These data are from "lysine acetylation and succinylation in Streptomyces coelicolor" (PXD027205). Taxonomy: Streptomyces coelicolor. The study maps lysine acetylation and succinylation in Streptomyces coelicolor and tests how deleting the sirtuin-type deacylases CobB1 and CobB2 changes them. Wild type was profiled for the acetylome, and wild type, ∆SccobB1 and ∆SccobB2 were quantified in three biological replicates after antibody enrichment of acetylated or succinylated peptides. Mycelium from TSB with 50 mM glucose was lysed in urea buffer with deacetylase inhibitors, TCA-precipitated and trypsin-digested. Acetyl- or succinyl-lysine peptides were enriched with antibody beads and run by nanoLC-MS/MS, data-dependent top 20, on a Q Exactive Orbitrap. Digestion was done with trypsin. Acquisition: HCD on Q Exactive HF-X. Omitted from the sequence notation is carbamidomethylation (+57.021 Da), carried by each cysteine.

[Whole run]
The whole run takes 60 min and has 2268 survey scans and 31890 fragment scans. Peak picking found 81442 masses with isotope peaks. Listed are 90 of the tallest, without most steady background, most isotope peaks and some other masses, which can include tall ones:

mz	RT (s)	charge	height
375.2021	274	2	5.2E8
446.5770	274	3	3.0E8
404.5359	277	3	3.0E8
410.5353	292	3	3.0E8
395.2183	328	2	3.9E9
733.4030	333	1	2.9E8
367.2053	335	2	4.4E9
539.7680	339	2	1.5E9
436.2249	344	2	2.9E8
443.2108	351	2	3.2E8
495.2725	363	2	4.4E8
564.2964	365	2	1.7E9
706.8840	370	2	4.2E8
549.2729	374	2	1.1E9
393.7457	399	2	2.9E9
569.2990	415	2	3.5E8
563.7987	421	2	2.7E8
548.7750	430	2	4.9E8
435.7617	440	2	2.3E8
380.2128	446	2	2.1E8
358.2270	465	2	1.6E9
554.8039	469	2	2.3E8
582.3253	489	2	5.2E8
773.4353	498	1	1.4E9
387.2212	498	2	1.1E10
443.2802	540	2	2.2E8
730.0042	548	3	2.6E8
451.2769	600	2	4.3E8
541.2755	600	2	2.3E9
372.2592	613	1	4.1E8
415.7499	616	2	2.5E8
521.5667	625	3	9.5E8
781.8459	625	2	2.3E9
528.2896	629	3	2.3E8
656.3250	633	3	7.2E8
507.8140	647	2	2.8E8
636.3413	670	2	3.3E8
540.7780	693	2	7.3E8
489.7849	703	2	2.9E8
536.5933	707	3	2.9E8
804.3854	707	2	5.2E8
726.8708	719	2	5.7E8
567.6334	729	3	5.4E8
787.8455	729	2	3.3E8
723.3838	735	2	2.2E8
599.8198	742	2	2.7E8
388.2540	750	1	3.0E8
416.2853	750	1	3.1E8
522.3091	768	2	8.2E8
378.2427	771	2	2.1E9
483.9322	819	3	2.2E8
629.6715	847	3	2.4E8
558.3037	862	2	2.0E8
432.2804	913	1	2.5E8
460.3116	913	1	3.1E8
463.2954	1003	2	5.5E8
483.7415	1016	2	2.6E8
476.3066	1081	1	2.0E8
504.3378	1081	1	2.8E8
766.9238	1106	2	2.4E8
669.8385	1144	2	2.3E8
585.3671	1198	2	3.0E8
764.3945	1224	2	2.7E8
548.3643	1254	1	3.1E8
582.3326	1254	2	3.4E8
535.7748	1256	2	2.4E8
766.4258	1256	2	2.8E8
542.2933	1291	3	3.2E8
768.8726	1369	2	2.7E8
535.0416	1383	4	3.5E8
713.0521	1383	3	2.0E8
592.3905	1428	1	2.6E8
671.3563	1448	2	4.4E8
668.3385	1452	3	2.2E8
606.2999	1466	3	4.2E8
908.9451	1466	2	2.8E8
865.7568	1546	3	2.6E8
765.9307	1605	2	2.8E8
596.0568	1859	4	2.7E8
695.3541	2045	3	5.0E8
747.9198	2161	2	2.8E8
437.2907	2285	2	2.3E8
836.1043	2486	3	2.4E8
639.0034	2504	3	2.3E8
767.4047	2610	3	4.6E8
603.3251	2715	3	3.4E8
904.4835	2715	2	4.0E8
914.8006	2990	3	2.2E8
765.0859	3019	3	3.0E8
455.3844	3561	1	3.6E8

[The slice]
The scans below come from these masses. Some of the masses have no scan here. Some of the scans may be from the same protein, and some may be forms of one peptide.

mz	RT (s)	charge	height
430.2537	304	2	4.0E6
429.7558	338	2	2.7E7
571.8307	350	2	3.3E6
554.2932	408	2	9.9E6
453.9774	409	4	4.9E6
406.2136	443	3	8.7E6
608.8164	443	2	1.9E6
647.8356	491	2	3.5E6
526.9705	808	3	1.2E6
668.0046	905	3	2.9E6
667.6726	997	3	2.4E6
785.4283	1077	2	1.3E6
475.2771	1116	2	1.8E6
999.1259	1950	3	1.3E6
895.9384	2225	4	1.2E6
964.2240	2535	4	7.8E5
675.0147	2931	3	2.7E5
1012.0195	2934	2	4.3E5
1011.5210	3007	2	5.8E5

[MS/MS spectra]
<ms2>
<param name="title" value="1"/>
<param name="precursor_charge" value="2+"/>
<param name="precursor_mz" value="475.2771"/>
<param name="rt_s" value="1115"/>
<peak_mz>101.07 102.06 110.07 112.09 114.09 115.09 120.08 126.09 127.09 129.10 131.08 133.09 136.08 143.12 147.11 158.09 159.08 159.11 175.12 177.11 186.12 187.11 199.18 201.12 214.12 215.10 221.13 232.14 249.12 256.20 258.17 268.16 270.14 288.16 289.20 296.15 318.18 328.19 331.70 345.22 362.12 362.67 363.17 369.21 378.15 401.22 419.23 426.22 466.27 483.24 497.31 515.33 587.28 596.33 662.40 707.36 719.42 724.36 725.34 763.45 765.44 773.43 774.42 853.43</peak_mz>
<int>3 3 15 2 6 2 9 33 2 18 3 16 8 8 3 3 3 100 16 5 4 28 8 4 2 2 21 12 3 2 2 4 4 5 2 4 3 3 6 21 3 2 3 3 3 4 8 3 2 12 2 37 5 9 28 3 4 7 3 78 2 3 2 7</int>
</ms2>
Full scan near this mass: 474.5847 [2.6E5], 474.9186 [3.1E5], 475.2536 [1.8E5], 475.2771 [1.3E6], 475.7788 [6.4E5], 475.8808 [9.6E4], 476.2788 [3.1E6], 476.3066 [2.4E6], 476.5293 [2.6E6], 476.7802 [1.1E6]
Candidate sequences:
  SVTFK(ac)IGR (confidence 95%)
From: Lipoprotein (SCO4934, Q9EWW2)
Fragment ions: R-NH3 immonium (112.09); F immonium (120.08); K(ac)-NH3 immonium (126.09); K(ac) immonium (143.12); y1-NH3+ (158.09); a2+ (159.11); y1+ (175.12); b2+ (187.11); VT internal (201.12); TF-CO internal (221.13); y2+ (232.14); TF internal (249.12); y4++ (258.17); b3-H2O+ (270.14); b3+ (288.16); FK(ac) internal (318.18); y5++ (331.70); y3+ (345.22); TFK(ac)-H2O internal (401.22); TFK(ac) internal (419.23); precursor-H2O++ (466.27); y4+ (515.33); y5+ (662.40); y6+ (763.45)

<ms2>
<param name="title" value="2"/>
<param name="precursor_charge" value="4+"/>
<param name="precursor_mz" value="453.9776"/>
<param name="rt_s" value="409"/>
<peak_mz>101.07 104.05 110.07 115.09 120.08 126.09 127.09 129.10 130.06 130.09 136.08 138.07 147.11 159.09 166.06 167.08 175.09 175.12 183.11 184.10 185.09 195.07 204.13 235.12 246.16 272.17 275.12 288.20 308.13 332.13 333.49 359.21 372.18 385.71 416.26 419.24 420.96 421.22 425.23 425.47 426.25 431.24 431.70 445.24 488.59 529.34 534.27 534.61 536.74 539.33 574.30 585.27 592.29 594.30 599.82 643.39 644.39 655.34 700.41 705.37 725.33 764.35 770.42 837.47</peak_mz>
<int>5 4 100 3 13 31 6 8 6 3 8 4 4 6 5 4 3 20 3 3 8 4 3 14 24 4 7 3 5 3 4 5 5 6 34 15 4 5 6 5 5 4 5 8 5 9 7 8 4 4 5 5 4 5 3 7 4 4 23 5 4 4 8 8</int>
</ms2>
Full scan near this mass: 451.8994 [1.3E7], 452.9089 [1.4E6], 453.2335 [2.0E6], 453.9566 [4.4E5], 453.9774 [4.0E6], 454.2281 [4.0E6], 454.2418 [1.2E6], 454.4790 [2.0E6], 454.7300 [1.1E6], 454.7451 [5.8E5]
Candidate sequences:
  DPHHQDFVHGNIK(ac)AR (confidence 99%)
From: NH(3)-dependent NAD(+) synthetase (nadE, Q9RJM5)
Fragment ions: Q immonium (101.07); H immonium (110.07); F immonium (120.08); K(ac)-NH3 immonium (126.09); y1+ (175.12); a2+ (185.09); PH internal (235.12); y2+ (246.16); HH internal (275.12); b5++ (308.13); b3-H2O+ (332.13); PHH internal (372.18); y3+ (416.26); y7++ (419.24); y12+++ (488.59); y4+ (529.34); y13+++ (534.27); y13+++ isotope (534.61); y10++ (599.82); y5+ (643.39); y11-NH3++ (655.34); y6+ (700.41); y7+ (837.47)

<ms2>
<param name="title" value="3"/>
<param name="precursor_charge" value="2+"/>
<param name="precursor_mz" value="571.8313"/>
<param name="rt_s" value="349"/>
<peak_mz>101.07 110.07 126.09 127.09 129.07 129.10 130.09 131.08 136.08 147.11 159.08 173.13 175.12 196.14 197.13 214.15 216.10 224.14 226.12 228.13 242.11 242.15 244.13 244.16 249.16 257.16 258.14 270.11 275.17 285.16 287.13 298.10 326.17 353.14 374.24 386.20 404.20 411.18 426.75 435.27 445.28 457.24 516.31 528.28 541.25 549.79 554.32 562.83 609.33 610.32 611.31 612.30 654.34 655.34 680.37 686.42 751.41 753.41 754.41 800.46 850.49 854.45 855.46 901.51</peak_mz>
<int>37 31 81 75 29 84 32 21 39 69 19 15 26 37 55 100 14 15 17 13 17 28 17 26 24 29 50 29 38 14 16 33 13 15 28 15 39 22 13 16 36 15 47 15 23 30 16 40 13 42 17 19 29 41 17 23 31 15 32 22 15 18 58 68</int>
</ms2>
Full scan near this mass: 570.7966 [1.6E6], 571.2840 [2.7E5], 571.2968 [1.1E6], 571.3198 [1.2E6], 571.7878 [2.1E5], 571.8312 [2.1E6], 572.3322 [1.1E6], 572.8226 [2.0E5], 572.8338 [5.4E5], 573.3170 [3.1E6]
Candidate sequences:
  QITNK(ac)AAVQK (confidence 99%)
From: Lipoprotein (SCO4934, Q9EWW2)
Fragment ions: a1+ (101.07); K(ac)-NH3 immonium (126.09); y1-H2O+ (129.10); y1-NH3+ (130.09); y1+ (147.11); a2+ (214.15); b2-H2O+ (224.14); b2+ (242.15); y2-H2O+ (257.16); y2-NH3+ (258.14); y2+ (275.17); b3-NH3+ (326.17); y3+ (374.24); TNK(ac) internal (386.20); y4+ (445.28); b4+ (457.24); y5+ (516.31); b5-H2O+ (609.33); b5-NH3+ (610.32); b6-H2O+ (680.37); y6+ (686.42); b7-H2O+ (751.41); y7+ (800.46); y8+ (901.51)

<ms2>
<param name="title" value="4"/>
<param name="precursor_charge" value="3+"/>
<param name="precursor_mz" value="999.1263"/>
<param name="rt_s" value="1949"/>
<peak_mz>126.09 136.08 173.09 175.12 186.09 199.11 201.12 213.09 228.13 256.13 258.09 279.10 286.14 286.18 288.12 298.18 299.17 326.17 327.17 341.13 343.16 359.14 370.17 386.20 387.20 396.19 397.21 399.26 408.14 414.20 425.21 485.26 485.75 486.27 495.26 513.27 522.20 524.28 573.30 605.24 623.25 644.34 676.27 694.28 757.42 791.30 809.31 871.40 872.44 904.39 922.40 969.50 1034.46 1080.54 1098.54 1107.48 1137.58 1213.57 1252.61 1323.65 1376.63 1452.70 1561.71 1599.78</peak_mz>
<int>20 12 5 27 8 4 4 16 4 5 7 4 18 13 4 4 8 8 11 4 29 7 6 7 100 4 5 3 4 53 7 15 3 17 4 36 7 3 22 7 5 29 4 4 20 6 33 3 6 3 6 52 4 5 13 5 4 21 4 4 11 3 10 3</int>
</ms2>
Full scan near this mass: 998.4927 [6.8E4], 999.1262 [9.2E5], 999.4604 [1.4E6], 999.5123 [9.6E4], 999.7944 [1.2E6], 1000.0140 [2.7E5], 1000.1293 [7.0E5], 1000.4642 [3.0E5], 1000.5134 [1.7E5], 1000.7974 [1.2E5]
Candidate sequences:
  DK(ac)GAVPCTYTADIGQYDEPDIASVPDR (confidence 99%)
From: Argininosuccinate synthase (argG, P24532)
Fragment ions: K(ac)-NH3 immonium (126.09); Y immonium (136.08); TA internal (173.09); y1+ (175.12); GQ internal (186.09); PD internal (213.09); K(ac)G internal (228.13); PC internal (258.09); YD internal (279.10); b2+ (286.14); TAD internal (288.12); K(ac)GA internal (299.17); PDI internal (326.17); PCT-H2O internal (341.13); b3+ (343.16); PCT internal (359.14); y3-NH3+ (370.17); a4+ (386.20); y3+ (387.20); b4-H2O+ (396.19); YDE internal (408.14); b4+ (414.20); y4+ (486.27); b5-H2O+ (495.26); b5+ (513.27); PCTY internal (522.20); y5+ (573.30); PCTYT internal (623.25); y6+ (644.34); y7+ (757.42); b8+ (871.40); y8+ (872.44); y9+ (969.50); b9+ (1034.46); y10-H2O+ (1080.54); y10+ (1098.54); y11+ (1213.57); y12+ (1376.63); y14+ (1561.71)

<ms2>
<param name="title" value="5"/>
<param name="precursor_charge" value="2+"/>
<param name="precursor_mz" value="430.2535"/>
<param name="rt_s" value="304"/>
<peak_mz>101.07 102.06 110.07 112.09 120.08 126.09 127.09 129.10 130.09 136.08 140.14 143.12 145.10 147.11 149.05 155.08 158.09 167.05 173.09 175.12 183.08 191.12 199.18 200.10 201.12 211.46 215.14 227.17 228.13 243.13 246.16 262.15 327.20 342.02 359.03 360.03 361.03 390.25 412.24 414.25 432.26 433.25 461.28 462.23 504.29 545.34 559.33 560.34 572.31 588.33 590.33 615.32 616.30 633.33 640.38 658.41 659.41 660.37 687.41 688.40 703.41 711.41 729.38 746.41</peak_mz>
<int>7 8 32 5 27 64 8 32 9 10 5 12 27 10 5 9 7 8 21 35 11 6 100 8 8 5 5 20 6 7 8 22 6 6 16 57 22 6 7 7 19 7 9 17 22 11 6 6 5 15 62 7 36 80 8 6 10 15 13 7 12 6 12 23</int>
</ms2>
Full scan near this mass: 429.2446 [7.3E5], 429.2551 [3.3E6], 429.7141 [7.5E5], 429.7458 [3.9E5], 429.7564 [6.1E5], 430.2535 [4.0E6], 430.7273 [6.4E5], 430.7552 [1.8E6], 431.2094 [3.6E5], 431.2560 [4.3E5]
Candidate sequences:
  IIEAK(carb)SR (confidence 90%)
From: Argininosuccinate synthase (argG, P24532)
Fragment ions: E immonium (102.06); R-NH3 immonium (112.09); y1-NH3+ (158.09); y1+ (175.12); a2+ (199.18); b2+ (227.17); y2+ (262.15); y3+ (433.25); y4+ (504.29); y5-H2O+ (615.32); y5-NH3+ (616.30); y5+ (633.33); y6-NH3+ (729.38); y6+ (746.41)

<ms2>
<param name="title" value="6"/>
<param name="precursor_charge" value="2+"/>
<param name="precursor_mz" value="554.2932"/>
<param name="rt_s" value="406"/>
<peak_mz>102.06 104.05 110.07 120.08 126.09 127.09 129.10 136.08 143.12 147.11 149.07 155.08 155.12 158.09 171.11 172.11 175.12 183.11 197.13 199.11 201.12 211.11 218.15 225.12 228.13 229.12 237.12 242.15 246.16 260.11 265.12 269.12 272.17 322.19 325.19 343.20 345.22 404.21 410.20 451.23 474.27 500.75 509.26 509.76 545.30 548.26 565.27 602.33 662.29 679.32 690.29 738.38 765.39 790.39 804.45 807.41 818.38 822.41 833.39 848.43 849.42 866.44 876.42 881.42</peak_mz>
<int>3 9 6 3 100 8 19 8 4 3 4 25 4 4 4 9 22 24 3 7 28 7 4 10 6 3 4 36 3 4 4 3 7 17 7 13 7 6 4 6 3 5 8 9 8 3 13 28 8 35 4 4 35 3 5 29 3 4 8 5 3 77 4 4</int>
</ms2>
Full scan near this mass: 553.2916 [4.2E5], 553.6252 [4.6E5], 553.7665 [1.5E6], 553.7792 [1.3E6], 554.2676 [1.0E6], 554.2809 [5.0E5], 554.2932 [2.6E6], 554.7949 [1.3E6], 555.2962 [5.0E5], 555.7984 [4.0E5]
Candidate sequences:
  AK(ac)TYGAEVAR (confidence 99%)
From: Argininosuccinate synthase (argG, P24532)
Fragment ions: E immonium (102.06); K(ac)-NH3 immonium (126.09); Y immonium (136.08); K(ac) immonium (143.12); y1-NH3+ (158.09); y1+ (175.12); b2-NH3+ (225.12); b2+ (242.15); y2+ (246.16); b3-H2O+ (325.19); b3+ (343.20); y3+ (345.22); y4+ (474.27); y5+ (545.30); y6+ (602.33); y7+ (765.39); y8-H2O+ (848.43); y8+ (866.44)

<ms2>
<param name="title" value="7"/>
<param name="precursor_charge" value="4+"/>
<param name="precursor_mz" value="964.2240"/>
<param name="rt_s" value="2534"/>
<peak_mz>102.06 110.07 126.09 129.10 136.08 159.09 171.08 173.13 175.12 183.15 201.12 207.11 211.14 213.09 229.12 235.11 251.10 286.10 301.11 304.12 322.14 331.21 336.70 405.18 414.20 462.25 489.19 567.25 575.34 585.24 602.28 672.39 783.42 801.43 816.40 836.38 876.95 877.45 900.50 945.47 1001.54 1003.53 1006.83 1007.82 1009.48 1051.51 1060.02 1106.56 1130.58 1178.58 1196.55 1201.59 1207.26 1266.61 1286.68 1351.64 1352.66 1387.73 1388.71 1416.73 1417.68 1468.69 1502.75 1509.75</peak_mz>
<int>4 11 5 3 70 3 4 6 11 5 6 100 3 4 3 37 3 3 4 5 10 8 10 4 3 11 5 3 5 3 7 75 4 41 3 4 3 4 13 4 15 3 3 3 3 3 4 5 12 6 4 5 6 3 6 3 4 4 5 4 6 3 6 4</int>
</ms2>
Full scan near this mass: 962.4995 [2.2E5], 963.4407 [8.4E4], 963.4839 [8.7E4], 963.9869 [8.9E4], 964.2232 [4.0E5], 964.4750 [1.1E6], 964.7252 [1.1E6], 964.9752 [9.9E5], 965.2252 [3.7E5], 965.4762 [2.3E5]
Candidate sequences:
  AYSTDANIWGATHEAK(ac)TLEHLDTGVETVEPIMGVR (confidence 99%)
From: Argininosuccinate synthase (argG, P24532)
Fragment ions: E immonium (102.06); H immonium (110.07); K(ac)-NH3 immonium (126.09); Y immonium (136.08); W immonium (159.09); TV-CO internal (173.13); y1+ (175.12); PI-CO internal (183.15); TV internal (201.12); a2+ (207.11); PI internal (211.14); LD internal (229.12); b2+ (235.11); YS internal (251.10); DAN internal (301.11); b3+ (322.14); y3+ (331.21); y6++ (336.70); b4-H2O+ (405.18); DANI internal (414.20); y4+ (462.25); y5+ (575.34); y6+ (672.39); y7-H2O+ (783.42); y7+ (801.43); b8+ (836.38); y16++ (876.95); y16++ isotope (877.45); y8+ (900.50); y9+ (1001.54); y27+++ (1006.83); y10+ (1130.58); y33+++ (1207.26); y12+ (1286.68); y13+ (1387.73); b27-H2O++ (1468.69); y14+ (1502.75); y27++ (1509.75)

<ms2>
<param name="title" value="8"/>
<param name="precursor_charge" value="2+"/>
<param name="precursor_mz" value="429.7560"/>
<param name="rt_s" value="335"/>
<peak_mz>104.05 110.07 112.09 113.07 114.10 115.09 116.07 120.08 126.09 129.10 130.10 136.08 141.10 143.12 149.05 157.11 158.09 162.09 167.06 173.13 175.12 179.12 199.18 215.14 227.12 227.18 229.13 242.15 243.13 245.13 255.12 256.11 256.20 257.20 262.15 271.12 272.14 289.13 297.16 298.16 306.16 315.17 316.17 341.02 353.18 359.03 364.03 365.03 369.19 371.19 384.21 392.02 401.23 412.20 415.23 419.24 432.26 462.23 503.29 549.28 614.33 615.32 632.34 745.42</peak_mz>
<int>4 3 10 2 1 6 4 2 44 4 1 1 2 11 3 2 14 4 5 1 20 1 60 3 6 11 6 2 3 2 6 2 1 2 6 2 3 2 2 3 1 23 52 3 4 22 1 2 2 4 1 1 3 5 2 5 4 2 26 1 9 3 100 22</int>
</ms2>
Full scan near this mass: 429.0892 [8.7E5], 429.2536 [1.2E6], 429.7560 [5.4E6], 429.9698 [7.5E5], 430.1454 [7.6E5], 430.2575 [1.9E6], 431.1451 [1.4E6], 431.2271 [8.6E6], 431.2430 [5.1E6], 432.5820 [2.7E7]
Against scan 5, this peptide measures about 1.00 Da lighter. Shared peaks include scan 5's b2+, y1+ and y2+. Moved by the same mass: that scan's y3+ to 432.26, y4+ to 503.29, y5+ to 632.34, y6+ to 745.42.
Candidate sequences:
  IIEAK(ac)SR (confidence 98%)
From: Argininosuccinate synthase (argG, P24532)
Fragment ions: R-NH3 immonium (112.09); K(ac)-NH3 immonium (126.09); K(ac) immonium (143.12); y1-H2O+ (157.11); y1-NH3+ (158.09); y1+ (175.12); a2+ (199.18); IE-CO internal (215.14); b2+ (227.18); AK(ac) internal (242.15); IE internal (243.13); y2-NH3+ (245.13); y2+ (262.15); EAK(ac)-H2O internal (353.18); EAK(ac) internal (371.19); y3-NH3+ (415.23); y3+ (432.26); y4+ (503.29); y5-H2O+ (614.33); y5+ (632.34); y6+ (745.42)

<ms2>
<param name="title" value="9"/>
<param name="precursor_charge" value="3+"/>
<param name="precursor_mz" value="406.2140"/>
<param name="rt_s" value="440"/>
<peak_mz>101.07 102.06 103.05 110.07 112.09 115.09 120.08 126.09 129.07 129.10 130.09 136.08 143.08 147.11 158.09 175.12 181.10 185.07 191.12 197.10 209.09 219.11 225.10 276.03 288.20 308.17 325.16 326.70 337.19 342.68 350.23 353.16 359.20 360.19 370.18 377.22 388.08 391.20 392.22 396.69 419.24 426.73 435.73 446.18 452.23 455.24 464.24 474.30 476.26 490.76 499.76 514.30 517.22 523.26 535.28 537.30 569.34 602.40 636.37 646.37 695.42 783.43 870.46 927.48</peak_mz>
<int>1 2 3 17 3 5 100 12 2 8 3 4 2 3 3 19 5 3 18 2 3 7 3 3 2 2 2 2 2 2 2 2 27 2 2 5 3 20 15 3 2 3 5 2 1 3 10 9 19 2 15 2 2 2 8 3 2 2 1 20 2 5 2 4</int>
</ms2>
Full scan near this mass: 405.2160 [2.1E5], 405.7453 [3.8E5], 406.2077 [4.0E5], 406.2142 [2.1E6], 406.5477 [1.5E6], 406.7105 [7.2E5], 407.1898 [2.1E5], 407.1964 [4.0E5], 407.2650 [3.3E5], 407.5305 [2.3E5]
Candidate sequences:
  FAAGSHK(ac)GMIR (confidence 99%)
From: Serine/threonine protein phosphatase PstP (SCO3845, Q9XA19)
Fragment ions: AG-CO internal (101.07); H immonium (110.07); R-NH3 immonium (112.09); AA-CO internal (115.09); F immonium (120.08); K(ac)-NH3 immonium (126.09); AG internal (129.07); AA internal (143.08); y1-NH3+ (158.09); y1+ (175.12); a2+ (191.12); SH-CO internal (197.10); b2+ (219.11); SH internal (225.10); y2+ (288.20); HK(ac) internal (308.17); AGSH internal (353.16); y6++ (392.22); y3+ (419.24); y7-H2O++ (426.73); y7++ (435.73); GSHK(ac) internal (452.23); y8-H2O++ (455.24); y8++ (464.24); y4+ (476.26); y9-H2O++ (490.76); y9++ (499.76); y10++ (535.28); y5+ (646.37); y6+ (783.43); y7+ (870.46); y8+ (927.48)

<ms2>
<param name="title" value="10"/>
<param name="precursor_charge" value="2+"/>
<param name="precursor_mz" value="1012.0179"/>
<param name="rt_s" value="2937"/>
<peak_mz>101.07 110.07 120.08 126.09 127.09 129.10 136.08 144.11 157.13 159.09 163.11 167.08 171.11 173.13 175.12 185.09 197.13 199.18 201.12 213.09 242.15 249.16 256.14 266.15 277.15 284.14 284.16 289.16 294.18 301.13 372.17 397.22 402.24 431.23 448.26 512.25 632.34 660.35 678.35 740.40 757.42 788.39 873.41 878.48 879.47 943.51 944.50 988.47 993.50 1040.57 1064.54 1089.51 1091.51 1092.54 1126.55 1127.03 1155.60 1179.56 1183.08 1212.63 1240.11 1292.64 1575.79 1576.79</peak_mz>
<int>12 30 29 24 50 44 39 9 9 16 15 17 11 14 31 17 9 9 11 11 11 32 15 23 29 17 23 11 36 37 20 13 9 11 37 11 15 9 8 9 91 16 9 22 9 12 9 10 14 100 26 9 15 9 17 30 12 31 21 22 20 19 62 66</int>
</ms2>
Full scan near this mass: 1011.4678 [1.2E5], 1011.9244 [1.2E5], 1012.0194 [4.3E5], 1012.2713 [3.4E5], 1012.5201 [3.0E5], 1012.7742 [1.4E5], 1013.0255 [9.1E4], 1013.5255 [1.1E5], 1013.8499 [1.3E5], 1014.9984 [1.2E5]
Candidate sequences:
  IYK(carb)PWLDADFVTELGGR (confidence 90%)
From: Argininosuccinate synthase (argG, P24532)
Fragment ions: F immonium (120.08); Y immonium (136.08); W immonium (159.09); y1+ (175.12); a2+ (249.16); b2+ (277.15); y3+ (289.16); PWL internal (397.22); y4+ (402.24); b3-NH3+ (431.23); b3+ (448.26); PWLD internal (512.25); y6+ (632.34); y14++ (788.39); y8+ (878.48); y9+ (993.50); y10+ (1064.54); y11+ (1179.56); y14+ (1575.79); y14+ isotope (1576.79)

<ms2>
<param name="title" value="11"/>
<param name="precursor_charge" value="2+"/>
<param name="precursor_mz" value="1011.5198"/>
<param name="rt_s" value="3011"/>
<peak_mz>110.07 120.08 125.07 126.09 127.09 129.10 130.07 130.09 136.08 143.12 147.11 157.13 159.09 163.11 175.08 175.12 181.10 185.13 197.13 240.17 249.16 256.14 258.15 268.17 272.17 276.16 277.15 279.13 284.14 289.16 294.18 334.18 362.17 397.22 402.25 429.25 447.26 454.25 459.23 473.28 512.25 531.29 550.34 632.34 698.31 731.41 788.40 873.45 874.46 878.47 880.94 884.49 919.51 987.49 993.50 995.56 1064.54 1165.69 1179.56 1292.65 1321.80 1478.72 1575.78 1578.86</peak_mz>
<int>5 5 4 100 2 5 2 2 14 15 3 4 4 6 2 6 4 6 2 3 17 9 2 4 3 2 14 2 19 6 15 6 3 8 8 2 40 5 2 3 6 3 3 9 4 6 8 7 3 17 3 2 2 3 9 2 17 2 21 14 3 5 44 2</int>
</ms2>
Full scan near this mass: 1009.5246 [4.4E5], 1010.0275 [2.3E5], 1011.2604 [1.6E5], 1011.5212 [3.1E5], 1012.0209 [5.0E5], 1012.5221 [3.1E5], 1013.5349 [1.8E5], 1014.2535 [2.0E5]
Against scan 10, the neutral mass is about 1.00 Da lighter. The peaks in common include scan 10's y4+, y6+, y8+, y9+, y10+, y11+, y14+ and y14++. Moved by the same mass: scan 10's b3+ to 447.26.
Candidate sequences:
  IYK(ac)PWLDADFVTELGGR (confidence 99%)
From: Argininosuccinate synthase (argG, P24532)
Fragment ions: F immonium (120.08); K(ac)-NH3 immonium (126.09); Y immonium (136.08); K(ac) immonium (143.12); W immonium (159.09); y1+ (175.12); K(ac)P-CO internal (240.17); a2+ (249.16); PW-CO internal (256.14); K(ac)P internal (268.17); b2+ (277.15); PW internal (284.14); y3+ (289.16); YK(ac) internal (334.18); DFV internal (362.17); PWL internal (397.22); y4+ (402.25); b3-H2O+ (429.25); b3+ (447.26); K(ac)PW internal (454.25); PWLD internal (512.25); y5+ (531.29); y6+ (632.34); PWLDAD internal (698.31); y7+ (731.41); y14++ (788.40); y15++ (873.45); y8+ (878.47); y9+ (993.50); y10+ (1064.54); y11+ (1179.56); y12+ (1292.65); y13+ (1478.72); y14+ (1575.78)

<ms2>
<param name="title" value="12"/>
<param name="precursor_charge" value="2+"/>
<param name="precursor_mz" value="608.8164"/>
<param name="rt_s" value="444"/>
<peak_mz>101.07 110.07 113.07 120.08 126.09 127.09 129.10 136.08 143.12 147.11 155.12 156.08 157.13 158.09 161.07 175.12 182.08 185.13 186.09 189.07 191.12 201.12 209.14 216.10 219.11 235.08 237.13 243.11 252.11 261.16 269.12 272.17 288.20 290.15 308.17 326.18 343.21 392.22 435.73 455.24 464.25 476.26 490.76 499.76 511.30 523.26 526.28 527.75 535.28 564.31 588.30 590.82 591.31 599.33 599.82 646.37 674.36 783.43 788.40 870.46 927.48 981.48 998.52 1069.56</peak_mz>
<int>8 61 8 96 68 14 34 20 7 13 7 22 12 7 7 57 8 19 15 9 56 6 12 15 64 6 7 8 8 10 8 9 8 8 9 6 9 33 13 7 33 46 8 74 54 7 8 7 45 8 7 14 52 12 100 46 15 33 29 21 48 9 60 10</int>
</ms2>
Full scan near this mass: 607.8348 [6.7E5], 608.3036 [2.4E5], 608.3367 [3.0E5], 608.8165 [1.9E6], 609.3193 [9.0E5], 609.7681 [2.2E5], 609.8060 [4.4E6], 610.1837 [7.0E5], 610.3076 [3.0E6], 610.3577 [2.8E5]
Same neutral mass as scan 9, at another charge and at about the same time. Shared peaks include scan 9's y6+, y6++, y7+, y7++, y8+, y8++, y9++ and y10++.
Candidate sequences:
  FAAGSHK(ac)GMIR (confidence 99%)
From: Serine/threonine protein phosphatase PstP (SCO3845, Q9XA19)
Fragment ions: H immonium (110.07); F immonium (120.08); K(ac)-NH3 immonium (126.09); K(ac) immonium (143.12); y1-NH3+ (158.09); GM-CO internal (161.07); y1+ (175.12); GM internal (189.07); a2+ (191.12); AGS internal (216.10); b2+ (219.11); y2+ (288.20); b3+ (290.15); HK(ac) internal (308.17); y6++ (392.22); y7++ (435.73); y8-H2O++ (455.24); y8++ (464.25); y4+ (476.26); y9-H2O++ (490.76); y9++ (499.76); y10-H2O++ (526.28); y10++ (535.28); y5+ (646.37); y6+ (783.43); y7+ (870.46); y8+ (927.48); y9-NH3+ (981.48); y9+ (998.52); y10+ (1069.56)

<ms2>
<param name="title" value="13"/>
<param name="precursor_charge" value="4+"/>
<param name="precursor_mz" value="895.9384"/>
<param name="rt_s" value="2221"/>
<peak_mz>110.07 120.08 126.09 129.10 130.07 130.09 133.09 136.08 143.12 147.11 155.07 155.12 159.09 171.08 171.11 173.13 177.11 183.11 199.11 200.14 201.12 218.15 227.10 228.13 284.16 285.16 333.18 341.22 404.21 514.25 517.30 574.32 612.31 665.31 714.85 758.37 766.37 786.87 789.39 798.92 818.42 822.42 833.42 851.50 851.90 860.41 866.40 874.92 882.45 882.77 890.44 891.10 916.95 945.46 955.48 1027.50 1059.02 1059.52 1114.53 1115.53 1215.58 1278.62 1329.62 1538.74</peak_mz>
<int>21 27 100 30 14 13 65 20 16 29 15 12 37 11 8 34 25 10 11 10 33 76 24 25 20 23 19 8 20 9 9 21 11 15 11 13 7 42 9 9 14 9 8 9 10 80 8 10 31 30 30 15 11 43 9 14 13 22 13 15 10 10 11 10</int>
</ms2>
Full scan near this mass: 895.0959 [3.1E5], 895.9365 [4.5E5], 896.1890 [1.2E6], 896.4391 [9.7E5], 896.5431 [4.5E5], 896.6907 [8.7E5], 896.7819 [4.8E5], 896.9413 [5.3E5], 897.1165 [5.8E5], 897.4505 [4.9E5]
Candidate sequences:
  LSTSGTFIHGNYWGK(ac)GIFGSVNTSHGCVGLADAK (confidence 99%)
From: Lipoprotein (SCO4934, Q9EWW2)
Fragment ions: H immonium (110.07); F immonium (120.08); K(ac)-NH3 immonium (126.09); y1-H2O+ (129.10); y1-NH3+ (130.09); Y immonium (136.08); K(ac) immonium (143.12); y1+ (147.11); W immonium (159.09); GI internal (171.11); a2+ (173.13); b2-H2O+ (183.11); y2-H2O+ (200.14); b2+ (201.12); y2+ (218.15); GK(ac) internal (228.13); b3-H2O+ (284.16); GK(ac)G internal (285.16); y3+ (333.18); K(ac)GI internal (341.22); y4+ (404.21); y10++ (514.25); y5+ (517.30); y6+ (574.32); y13++ (665.31); y14++ (714.85); y15++ (758.37); y16++ (786.87); b22+++ (789.39); y8+ (833.42); y17-NH3++ (851.90); y17++ (860.41); b16-NH3++ (866.40); b16++ (874.92); y9+ (890.44); y18++ (916.95); y19++ (945.46); y10+ (1027.50); y21++ (1059.02); y21++ isotope (1059.52); y11+ (1114.53); b11+ (1115.53); y12+ (1215.58); b12+ (1278.62); y13+ (1329.62)

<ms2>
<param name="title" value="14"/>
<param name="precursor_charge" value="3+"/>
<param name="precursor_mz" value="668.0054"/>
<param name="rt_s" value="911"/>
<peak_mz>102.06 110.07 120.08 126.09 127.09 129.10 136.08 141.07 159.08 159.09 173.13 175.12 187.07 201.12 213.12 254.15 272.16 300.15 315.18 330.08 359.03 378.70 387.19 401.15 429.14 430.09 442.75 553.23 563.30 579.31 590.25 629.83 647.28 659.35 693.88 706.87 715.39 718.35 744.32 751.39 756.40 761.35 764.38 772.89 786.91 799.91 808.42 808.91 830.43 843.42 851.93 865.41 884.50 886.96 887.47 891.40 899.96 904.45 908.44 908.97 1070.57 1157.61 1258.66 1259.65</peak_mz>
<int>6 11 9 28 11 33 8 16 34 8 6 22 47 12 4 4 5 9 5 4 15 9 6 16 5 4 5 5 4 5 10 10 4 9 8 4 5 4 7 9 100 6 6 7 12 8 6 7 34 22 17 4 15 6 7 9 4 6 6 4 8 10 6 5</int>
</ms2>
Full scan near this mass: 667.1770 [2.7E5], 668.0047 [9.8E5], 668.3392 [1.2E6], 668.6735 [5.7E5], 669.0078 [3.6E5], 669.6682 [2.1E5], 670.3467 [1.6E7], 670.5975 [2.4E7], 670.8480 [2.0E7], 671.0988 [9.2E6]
Candidate sequences:
  GEISADK(carb)TSWKPGGQLER (confidence 75%)
From: Lipoprotein (SCO4934, Q9EWW2), if the peptide is right
Fragment ions: E immonium (102.06); a2+ (159.08); W immonium (159.09); IS-CO internal (173.13); y1+ (175.12); b2+ (187.07); IS internal (201.12); a3+ (272.16); b3+ (300.15); WK internal (315.18); y7++ (378.70); b4+ (387.19); y8++ (442.75); y10++ (579.31); y11++ (629.83); y6+ (659.35); y12-NH3++ (706.87); y12++ (715.39); y7+ (756.40); y13-NH3++ (764.38); y13++ (772.89); y14-NH3++ (799.91); y14++ (808.42); y14++ isotope (808.91); y15-NH3++ (843.42); y15++ (851.93); y8+ (884.50); y16-NH3++ (899.96); y9+ (1070.57); y10+ (1157.61); y11+ (1258.66)

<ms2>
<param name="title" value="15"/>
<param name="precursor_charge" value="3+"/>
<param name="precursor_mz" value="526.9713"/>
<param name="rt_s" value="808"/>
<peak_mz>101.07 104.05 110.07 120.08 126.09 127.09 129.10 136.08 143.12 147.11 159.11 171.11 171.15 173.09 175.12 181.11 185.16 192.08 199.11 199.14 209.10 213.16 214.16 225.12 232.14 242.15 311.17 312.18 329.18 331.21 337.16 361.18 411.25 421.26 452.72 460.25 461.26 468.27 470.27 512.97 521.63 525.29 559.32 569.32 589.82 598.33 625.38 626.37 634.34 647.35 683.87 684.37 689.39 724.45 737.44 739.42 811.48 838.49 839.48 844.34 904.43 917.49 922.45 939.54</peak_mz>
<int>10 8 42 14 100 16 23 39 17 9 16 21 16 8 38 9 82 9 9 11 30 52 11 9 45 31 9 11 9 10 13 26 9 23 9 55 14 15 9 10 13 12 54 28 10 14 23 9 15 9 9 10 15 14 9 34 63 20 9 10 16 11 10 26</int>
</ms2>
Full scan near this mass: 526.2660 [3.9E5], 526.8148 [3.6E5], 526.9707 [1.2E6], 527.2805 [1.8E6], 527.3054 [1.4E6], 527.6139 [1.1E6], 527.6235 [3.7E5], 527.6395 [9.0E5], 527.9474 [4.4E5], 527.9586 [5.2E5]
Candidate sequences:
  LVVAEQTVK(ac)THVGR (confidence 99%)
From: Two-component system regulator (SCO3640, Q9X8Q7)
Fragment ions: Q immonium (101.07); H immonium (110.07); K(ac)-NH3 immonium (126.09); K(ac) immonium (143.12); y1+ (175.12); a2+ (185.16); b2+ (213.16); y2+ (232.14); QTV-H2O internal (311.17); QTV internal (329.18); y3+ (331.21); y8-H2O++ (461.26); y4+ (468.27); y8++ (470.27); y9-H2O++ (525.29); y5+ (569.32); y10-H2O++ (589.82); y11++ (634.34); y12++ (683.87); y12++ isotope (684.37); y6+ (739.42); y7+ (838.49); y8+ (939.54)

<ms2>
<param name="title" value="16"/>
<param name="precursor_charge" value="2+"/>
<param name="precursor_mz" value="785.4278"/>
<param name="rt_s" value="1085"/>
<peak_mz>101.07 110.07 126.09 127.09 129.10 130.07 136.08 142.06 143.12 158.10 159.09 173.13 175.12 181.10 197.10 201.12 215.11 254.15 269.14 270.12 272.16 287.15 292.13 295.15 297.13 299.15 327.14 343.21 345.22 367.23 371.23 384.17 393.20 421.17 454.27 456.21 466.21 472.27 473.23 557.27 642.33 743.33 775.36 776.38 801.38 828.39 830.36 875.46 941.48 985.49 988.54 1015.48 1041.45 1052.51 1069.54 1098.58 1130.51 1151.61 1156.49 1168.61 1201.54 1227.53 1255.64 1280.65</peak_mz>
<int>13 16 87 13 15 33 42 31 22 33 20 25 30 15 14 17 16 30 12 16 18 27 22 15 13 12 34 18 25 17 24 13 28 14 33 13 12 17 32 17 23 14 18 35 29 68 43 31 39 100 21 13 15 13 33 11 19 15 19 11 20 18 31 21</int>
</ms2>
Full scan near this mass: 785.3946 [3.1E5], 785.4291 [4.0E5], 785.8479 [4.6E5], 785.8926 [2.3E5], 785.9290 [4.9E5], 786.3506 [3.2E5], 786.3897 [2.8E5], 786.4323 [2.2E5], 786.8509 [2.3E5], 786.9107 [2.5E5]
Candidate sequences:
  TVK(ac)TIPISAGSPDNK (confidence 90%)
From: Lipoprotein (SCO4934, Q9EWW2)
Fragment ions: K(ac)-NH3 immonium (126.09); y1-H2O+ (129.10); K(ac) immonium (143.12); a2+ (173.13); b2+ (201.12); b3+ (371.23); b4-H2O+ (454.27); b4+ (472.27); y4+ (473.23); y8+ (775.36); y10+ (985.49); y11+ (1098.58)

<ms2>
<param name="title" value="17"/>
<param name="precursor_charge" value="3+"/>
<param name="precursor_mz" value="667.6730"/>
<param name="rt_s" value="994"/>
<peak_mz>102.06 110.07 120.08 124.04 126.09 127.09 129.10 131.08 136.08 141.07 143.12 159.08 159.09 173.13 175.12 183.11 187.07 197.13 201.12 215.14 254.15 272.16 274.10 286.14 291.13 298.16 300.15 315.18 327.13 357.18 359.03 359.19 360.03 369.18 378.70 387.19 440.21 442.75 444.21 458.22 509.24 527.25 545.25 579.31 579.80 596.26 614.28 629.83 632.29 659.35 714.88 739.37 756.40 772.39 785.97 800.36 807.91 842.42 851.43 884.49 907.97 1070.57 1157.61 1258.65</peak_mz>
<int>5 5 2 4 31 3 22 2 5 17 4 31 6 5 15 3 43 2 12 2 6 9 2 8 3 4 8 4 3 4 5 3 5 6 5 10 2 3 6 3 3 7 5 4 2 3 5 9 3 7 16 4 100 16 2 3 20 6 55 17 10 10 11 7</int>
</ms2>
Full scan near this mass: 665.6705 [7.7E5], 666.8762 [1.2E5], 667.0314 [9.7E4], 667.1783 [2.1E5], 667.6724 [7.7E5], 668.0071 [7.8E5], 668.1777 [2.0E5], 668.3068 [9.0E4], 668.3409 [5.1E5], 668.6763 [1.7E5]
Candidate sequences:
  GEISADK(ac)TSWKPGGQLER (confidence 99%)
From: Lipoprotein (SCO4934, Q9EWW2)
Fragment ions: E immonium (102.06); K(ac)-NH3 immonium (126.09); K(ac) immonium (143.12); a2+ (159.08); W immonium (159.09); IS-CO internal (173.13); y1+ (175.12); IS-H2O internal (183.11); b2+ (187.07); IS internal (201.12); a3+ (272.16); DK(ac) internal (286.14); b3+ (300.15); WK internal (315.18); a4+ (359.19); b4-H2O+ (369.18); y7++ (378.70); b4+ (387.19); b5-H2O+ (440.21); y8++ (442.75); SADK(ac) internal (444.21); b5+ (458.22); y11++ (629.83); y6+ (659.35); y12++ (714.88); y7-NH3+ (739.37); y7+ (756.40); y13++ (772.39); y14++ (807.91); y15-H2O++ (842.42); y15++ (851.43); y8+ (884.49); y16++ (907.97); y9+ (1070.57); y10+ (1157.61); y11+ (1258.65)

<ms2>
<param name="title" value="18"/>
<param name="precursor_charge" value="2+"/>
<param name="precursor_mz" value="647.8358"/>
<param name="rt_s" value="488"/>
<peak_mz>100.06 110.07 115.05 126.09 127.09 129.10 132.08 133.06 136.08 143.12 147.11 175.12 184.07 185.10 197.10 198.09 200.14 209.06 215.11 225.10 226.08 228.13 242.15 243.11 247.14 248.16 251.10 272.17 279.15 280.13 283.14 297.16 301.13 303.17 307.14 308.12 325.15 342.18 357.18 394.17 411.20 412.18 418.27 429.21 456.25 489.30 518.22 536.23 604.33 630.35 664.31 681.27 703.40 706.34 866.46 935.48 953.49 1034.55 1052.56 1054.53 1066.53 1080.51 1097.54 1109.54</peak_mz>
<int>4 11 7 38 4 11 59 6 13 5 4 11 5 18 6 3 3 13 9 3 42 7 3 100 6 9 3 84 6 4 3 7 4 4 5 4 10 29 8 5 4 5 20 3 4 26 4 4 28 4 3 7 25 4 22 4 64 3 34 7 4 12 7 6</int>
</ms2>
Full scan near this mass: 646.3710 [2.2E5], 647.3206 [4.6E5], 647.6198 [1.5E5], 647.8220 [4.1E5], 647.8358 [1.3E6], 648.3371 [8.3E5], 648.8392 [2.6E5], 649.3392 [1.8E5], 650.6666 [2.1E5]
Candidate sequences:
  NQVSYVDAK(ac)TK (confidence 99%)
From: Lipoprotein (SCO4934, Q9EWW2)
Fragment ions: K(ac)-NH3 immonium (126.09); y1-H2O+ (129.10); Y immonium (136.08); K(ac) immonium (143.12); y1+ (147.11); QV-CO internal (200.14); a2+ (215.11); b2-H2O+ (225.10); b2-NH3+ (226.08); QV internal (228.13); AK(ac) internal (242.15); b2+ (243.11); y2+ (248.16); SY internal (251.10); b3-NH3+ (325.15); b3+ (342.18); DAK(ac) internal (357.18); b4-H2O+ (411.20); b4-NH3+ (412.18); y3+ (418.27); b4+ (429.21); VDAK(ac) internal (456.25); y4+ (489.30); y5+ (604.33); y6+ (703.40); y7+ (866.46); y8-H2O+ (935.48); y8+ (953.49); y9-H2O+ (1034.55); y9+ (1052.56)

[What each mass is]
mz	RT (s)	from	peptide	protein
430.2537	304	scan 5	IIEAK(carb)SR	argG
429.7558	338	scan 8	IIEAK(ac)SR	argG
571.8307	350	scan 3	QITNK(ac)AAVQK	Lipoprotein (Q9EWW2)
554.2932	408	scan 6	AK(ac)TYGAEVAR	argG
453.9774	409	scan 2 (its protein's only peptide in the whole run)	DPHHQDFVHGNIK(ac)AR	nadE (rests on one peptide)
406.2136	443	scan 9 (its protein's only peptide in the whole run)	FAAGSHK(ac)GMIR	Serine/threonine protein phosphatase PstP (Q9XA19) (rests on one peptide)
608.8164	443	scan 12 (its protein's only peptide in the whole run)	FAAGSHK(ac)GMIR	Serine/threonine protein phosphatase PstP (Q9XA19) (rests on one peptide)
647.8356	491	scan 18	NQVSYVDAK(ac)TK	Lipoprotein (Q9EWW2)
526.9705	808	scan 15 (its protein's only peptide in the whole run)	LVVAEQTVK(ac)THVGR	Two-component system regulator (Q9X8Q7) (rests on one peptide)
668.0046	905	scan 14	GEISADK(carb)TSWKPGGQLER (uncertain)	Lipoprotein (Q9EWW2), if the peptide is right
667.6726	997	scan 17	GEISADK(ac)TSWKPGGQLER	Lipoprotein (Q9EWW2)
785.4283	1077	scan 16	TVK(ac)TIPISAGSPDNK	Lipoprotein (Q9EWW2)
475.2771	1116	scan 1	SVTFK(ac)IGR	Lipoprotein (Q9EWW2)
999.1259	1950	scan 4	DK(ac)GAVPCTYTADIGQYDEPDIASVPDR	argG
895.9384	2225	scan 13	LSTSGTFIHGNYWGK(ac)GIFGSVNTSHGCVGLADAK	Lipoprotein (Q9EWW2)
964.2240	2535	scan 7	AYSTDANIWGATHEAK(ac)TLEHLDTGVETVEPIMGVR	argG
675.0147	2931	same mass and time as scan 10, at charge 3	IYK(carb)PWLDADFVTELGGR	argG
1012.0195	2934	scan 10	IYK(carb)PWLDADFVTELGGR	argG
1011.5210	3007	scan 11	IYK(ac)PWLDADFVTELGGR	argG

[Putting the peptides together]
- Scans 1, 3, 13, 16, 17 and 18: 6 peptides of Lipoprotein (SCO4934, Q9EWW2). These scans cover residues 99-116, 174-183, 241-259, 269-283 and 327-360 of its 414 residues. Scan 14 may belong here too.
- Scans 4, 5, 6, 7, 8, 10 and 11: 5 peptides of Argininosuccinate synthase (argG, P24532). These scans cover residues 33-69, 153-169, 190-224 and 283-289 of its 481 residues.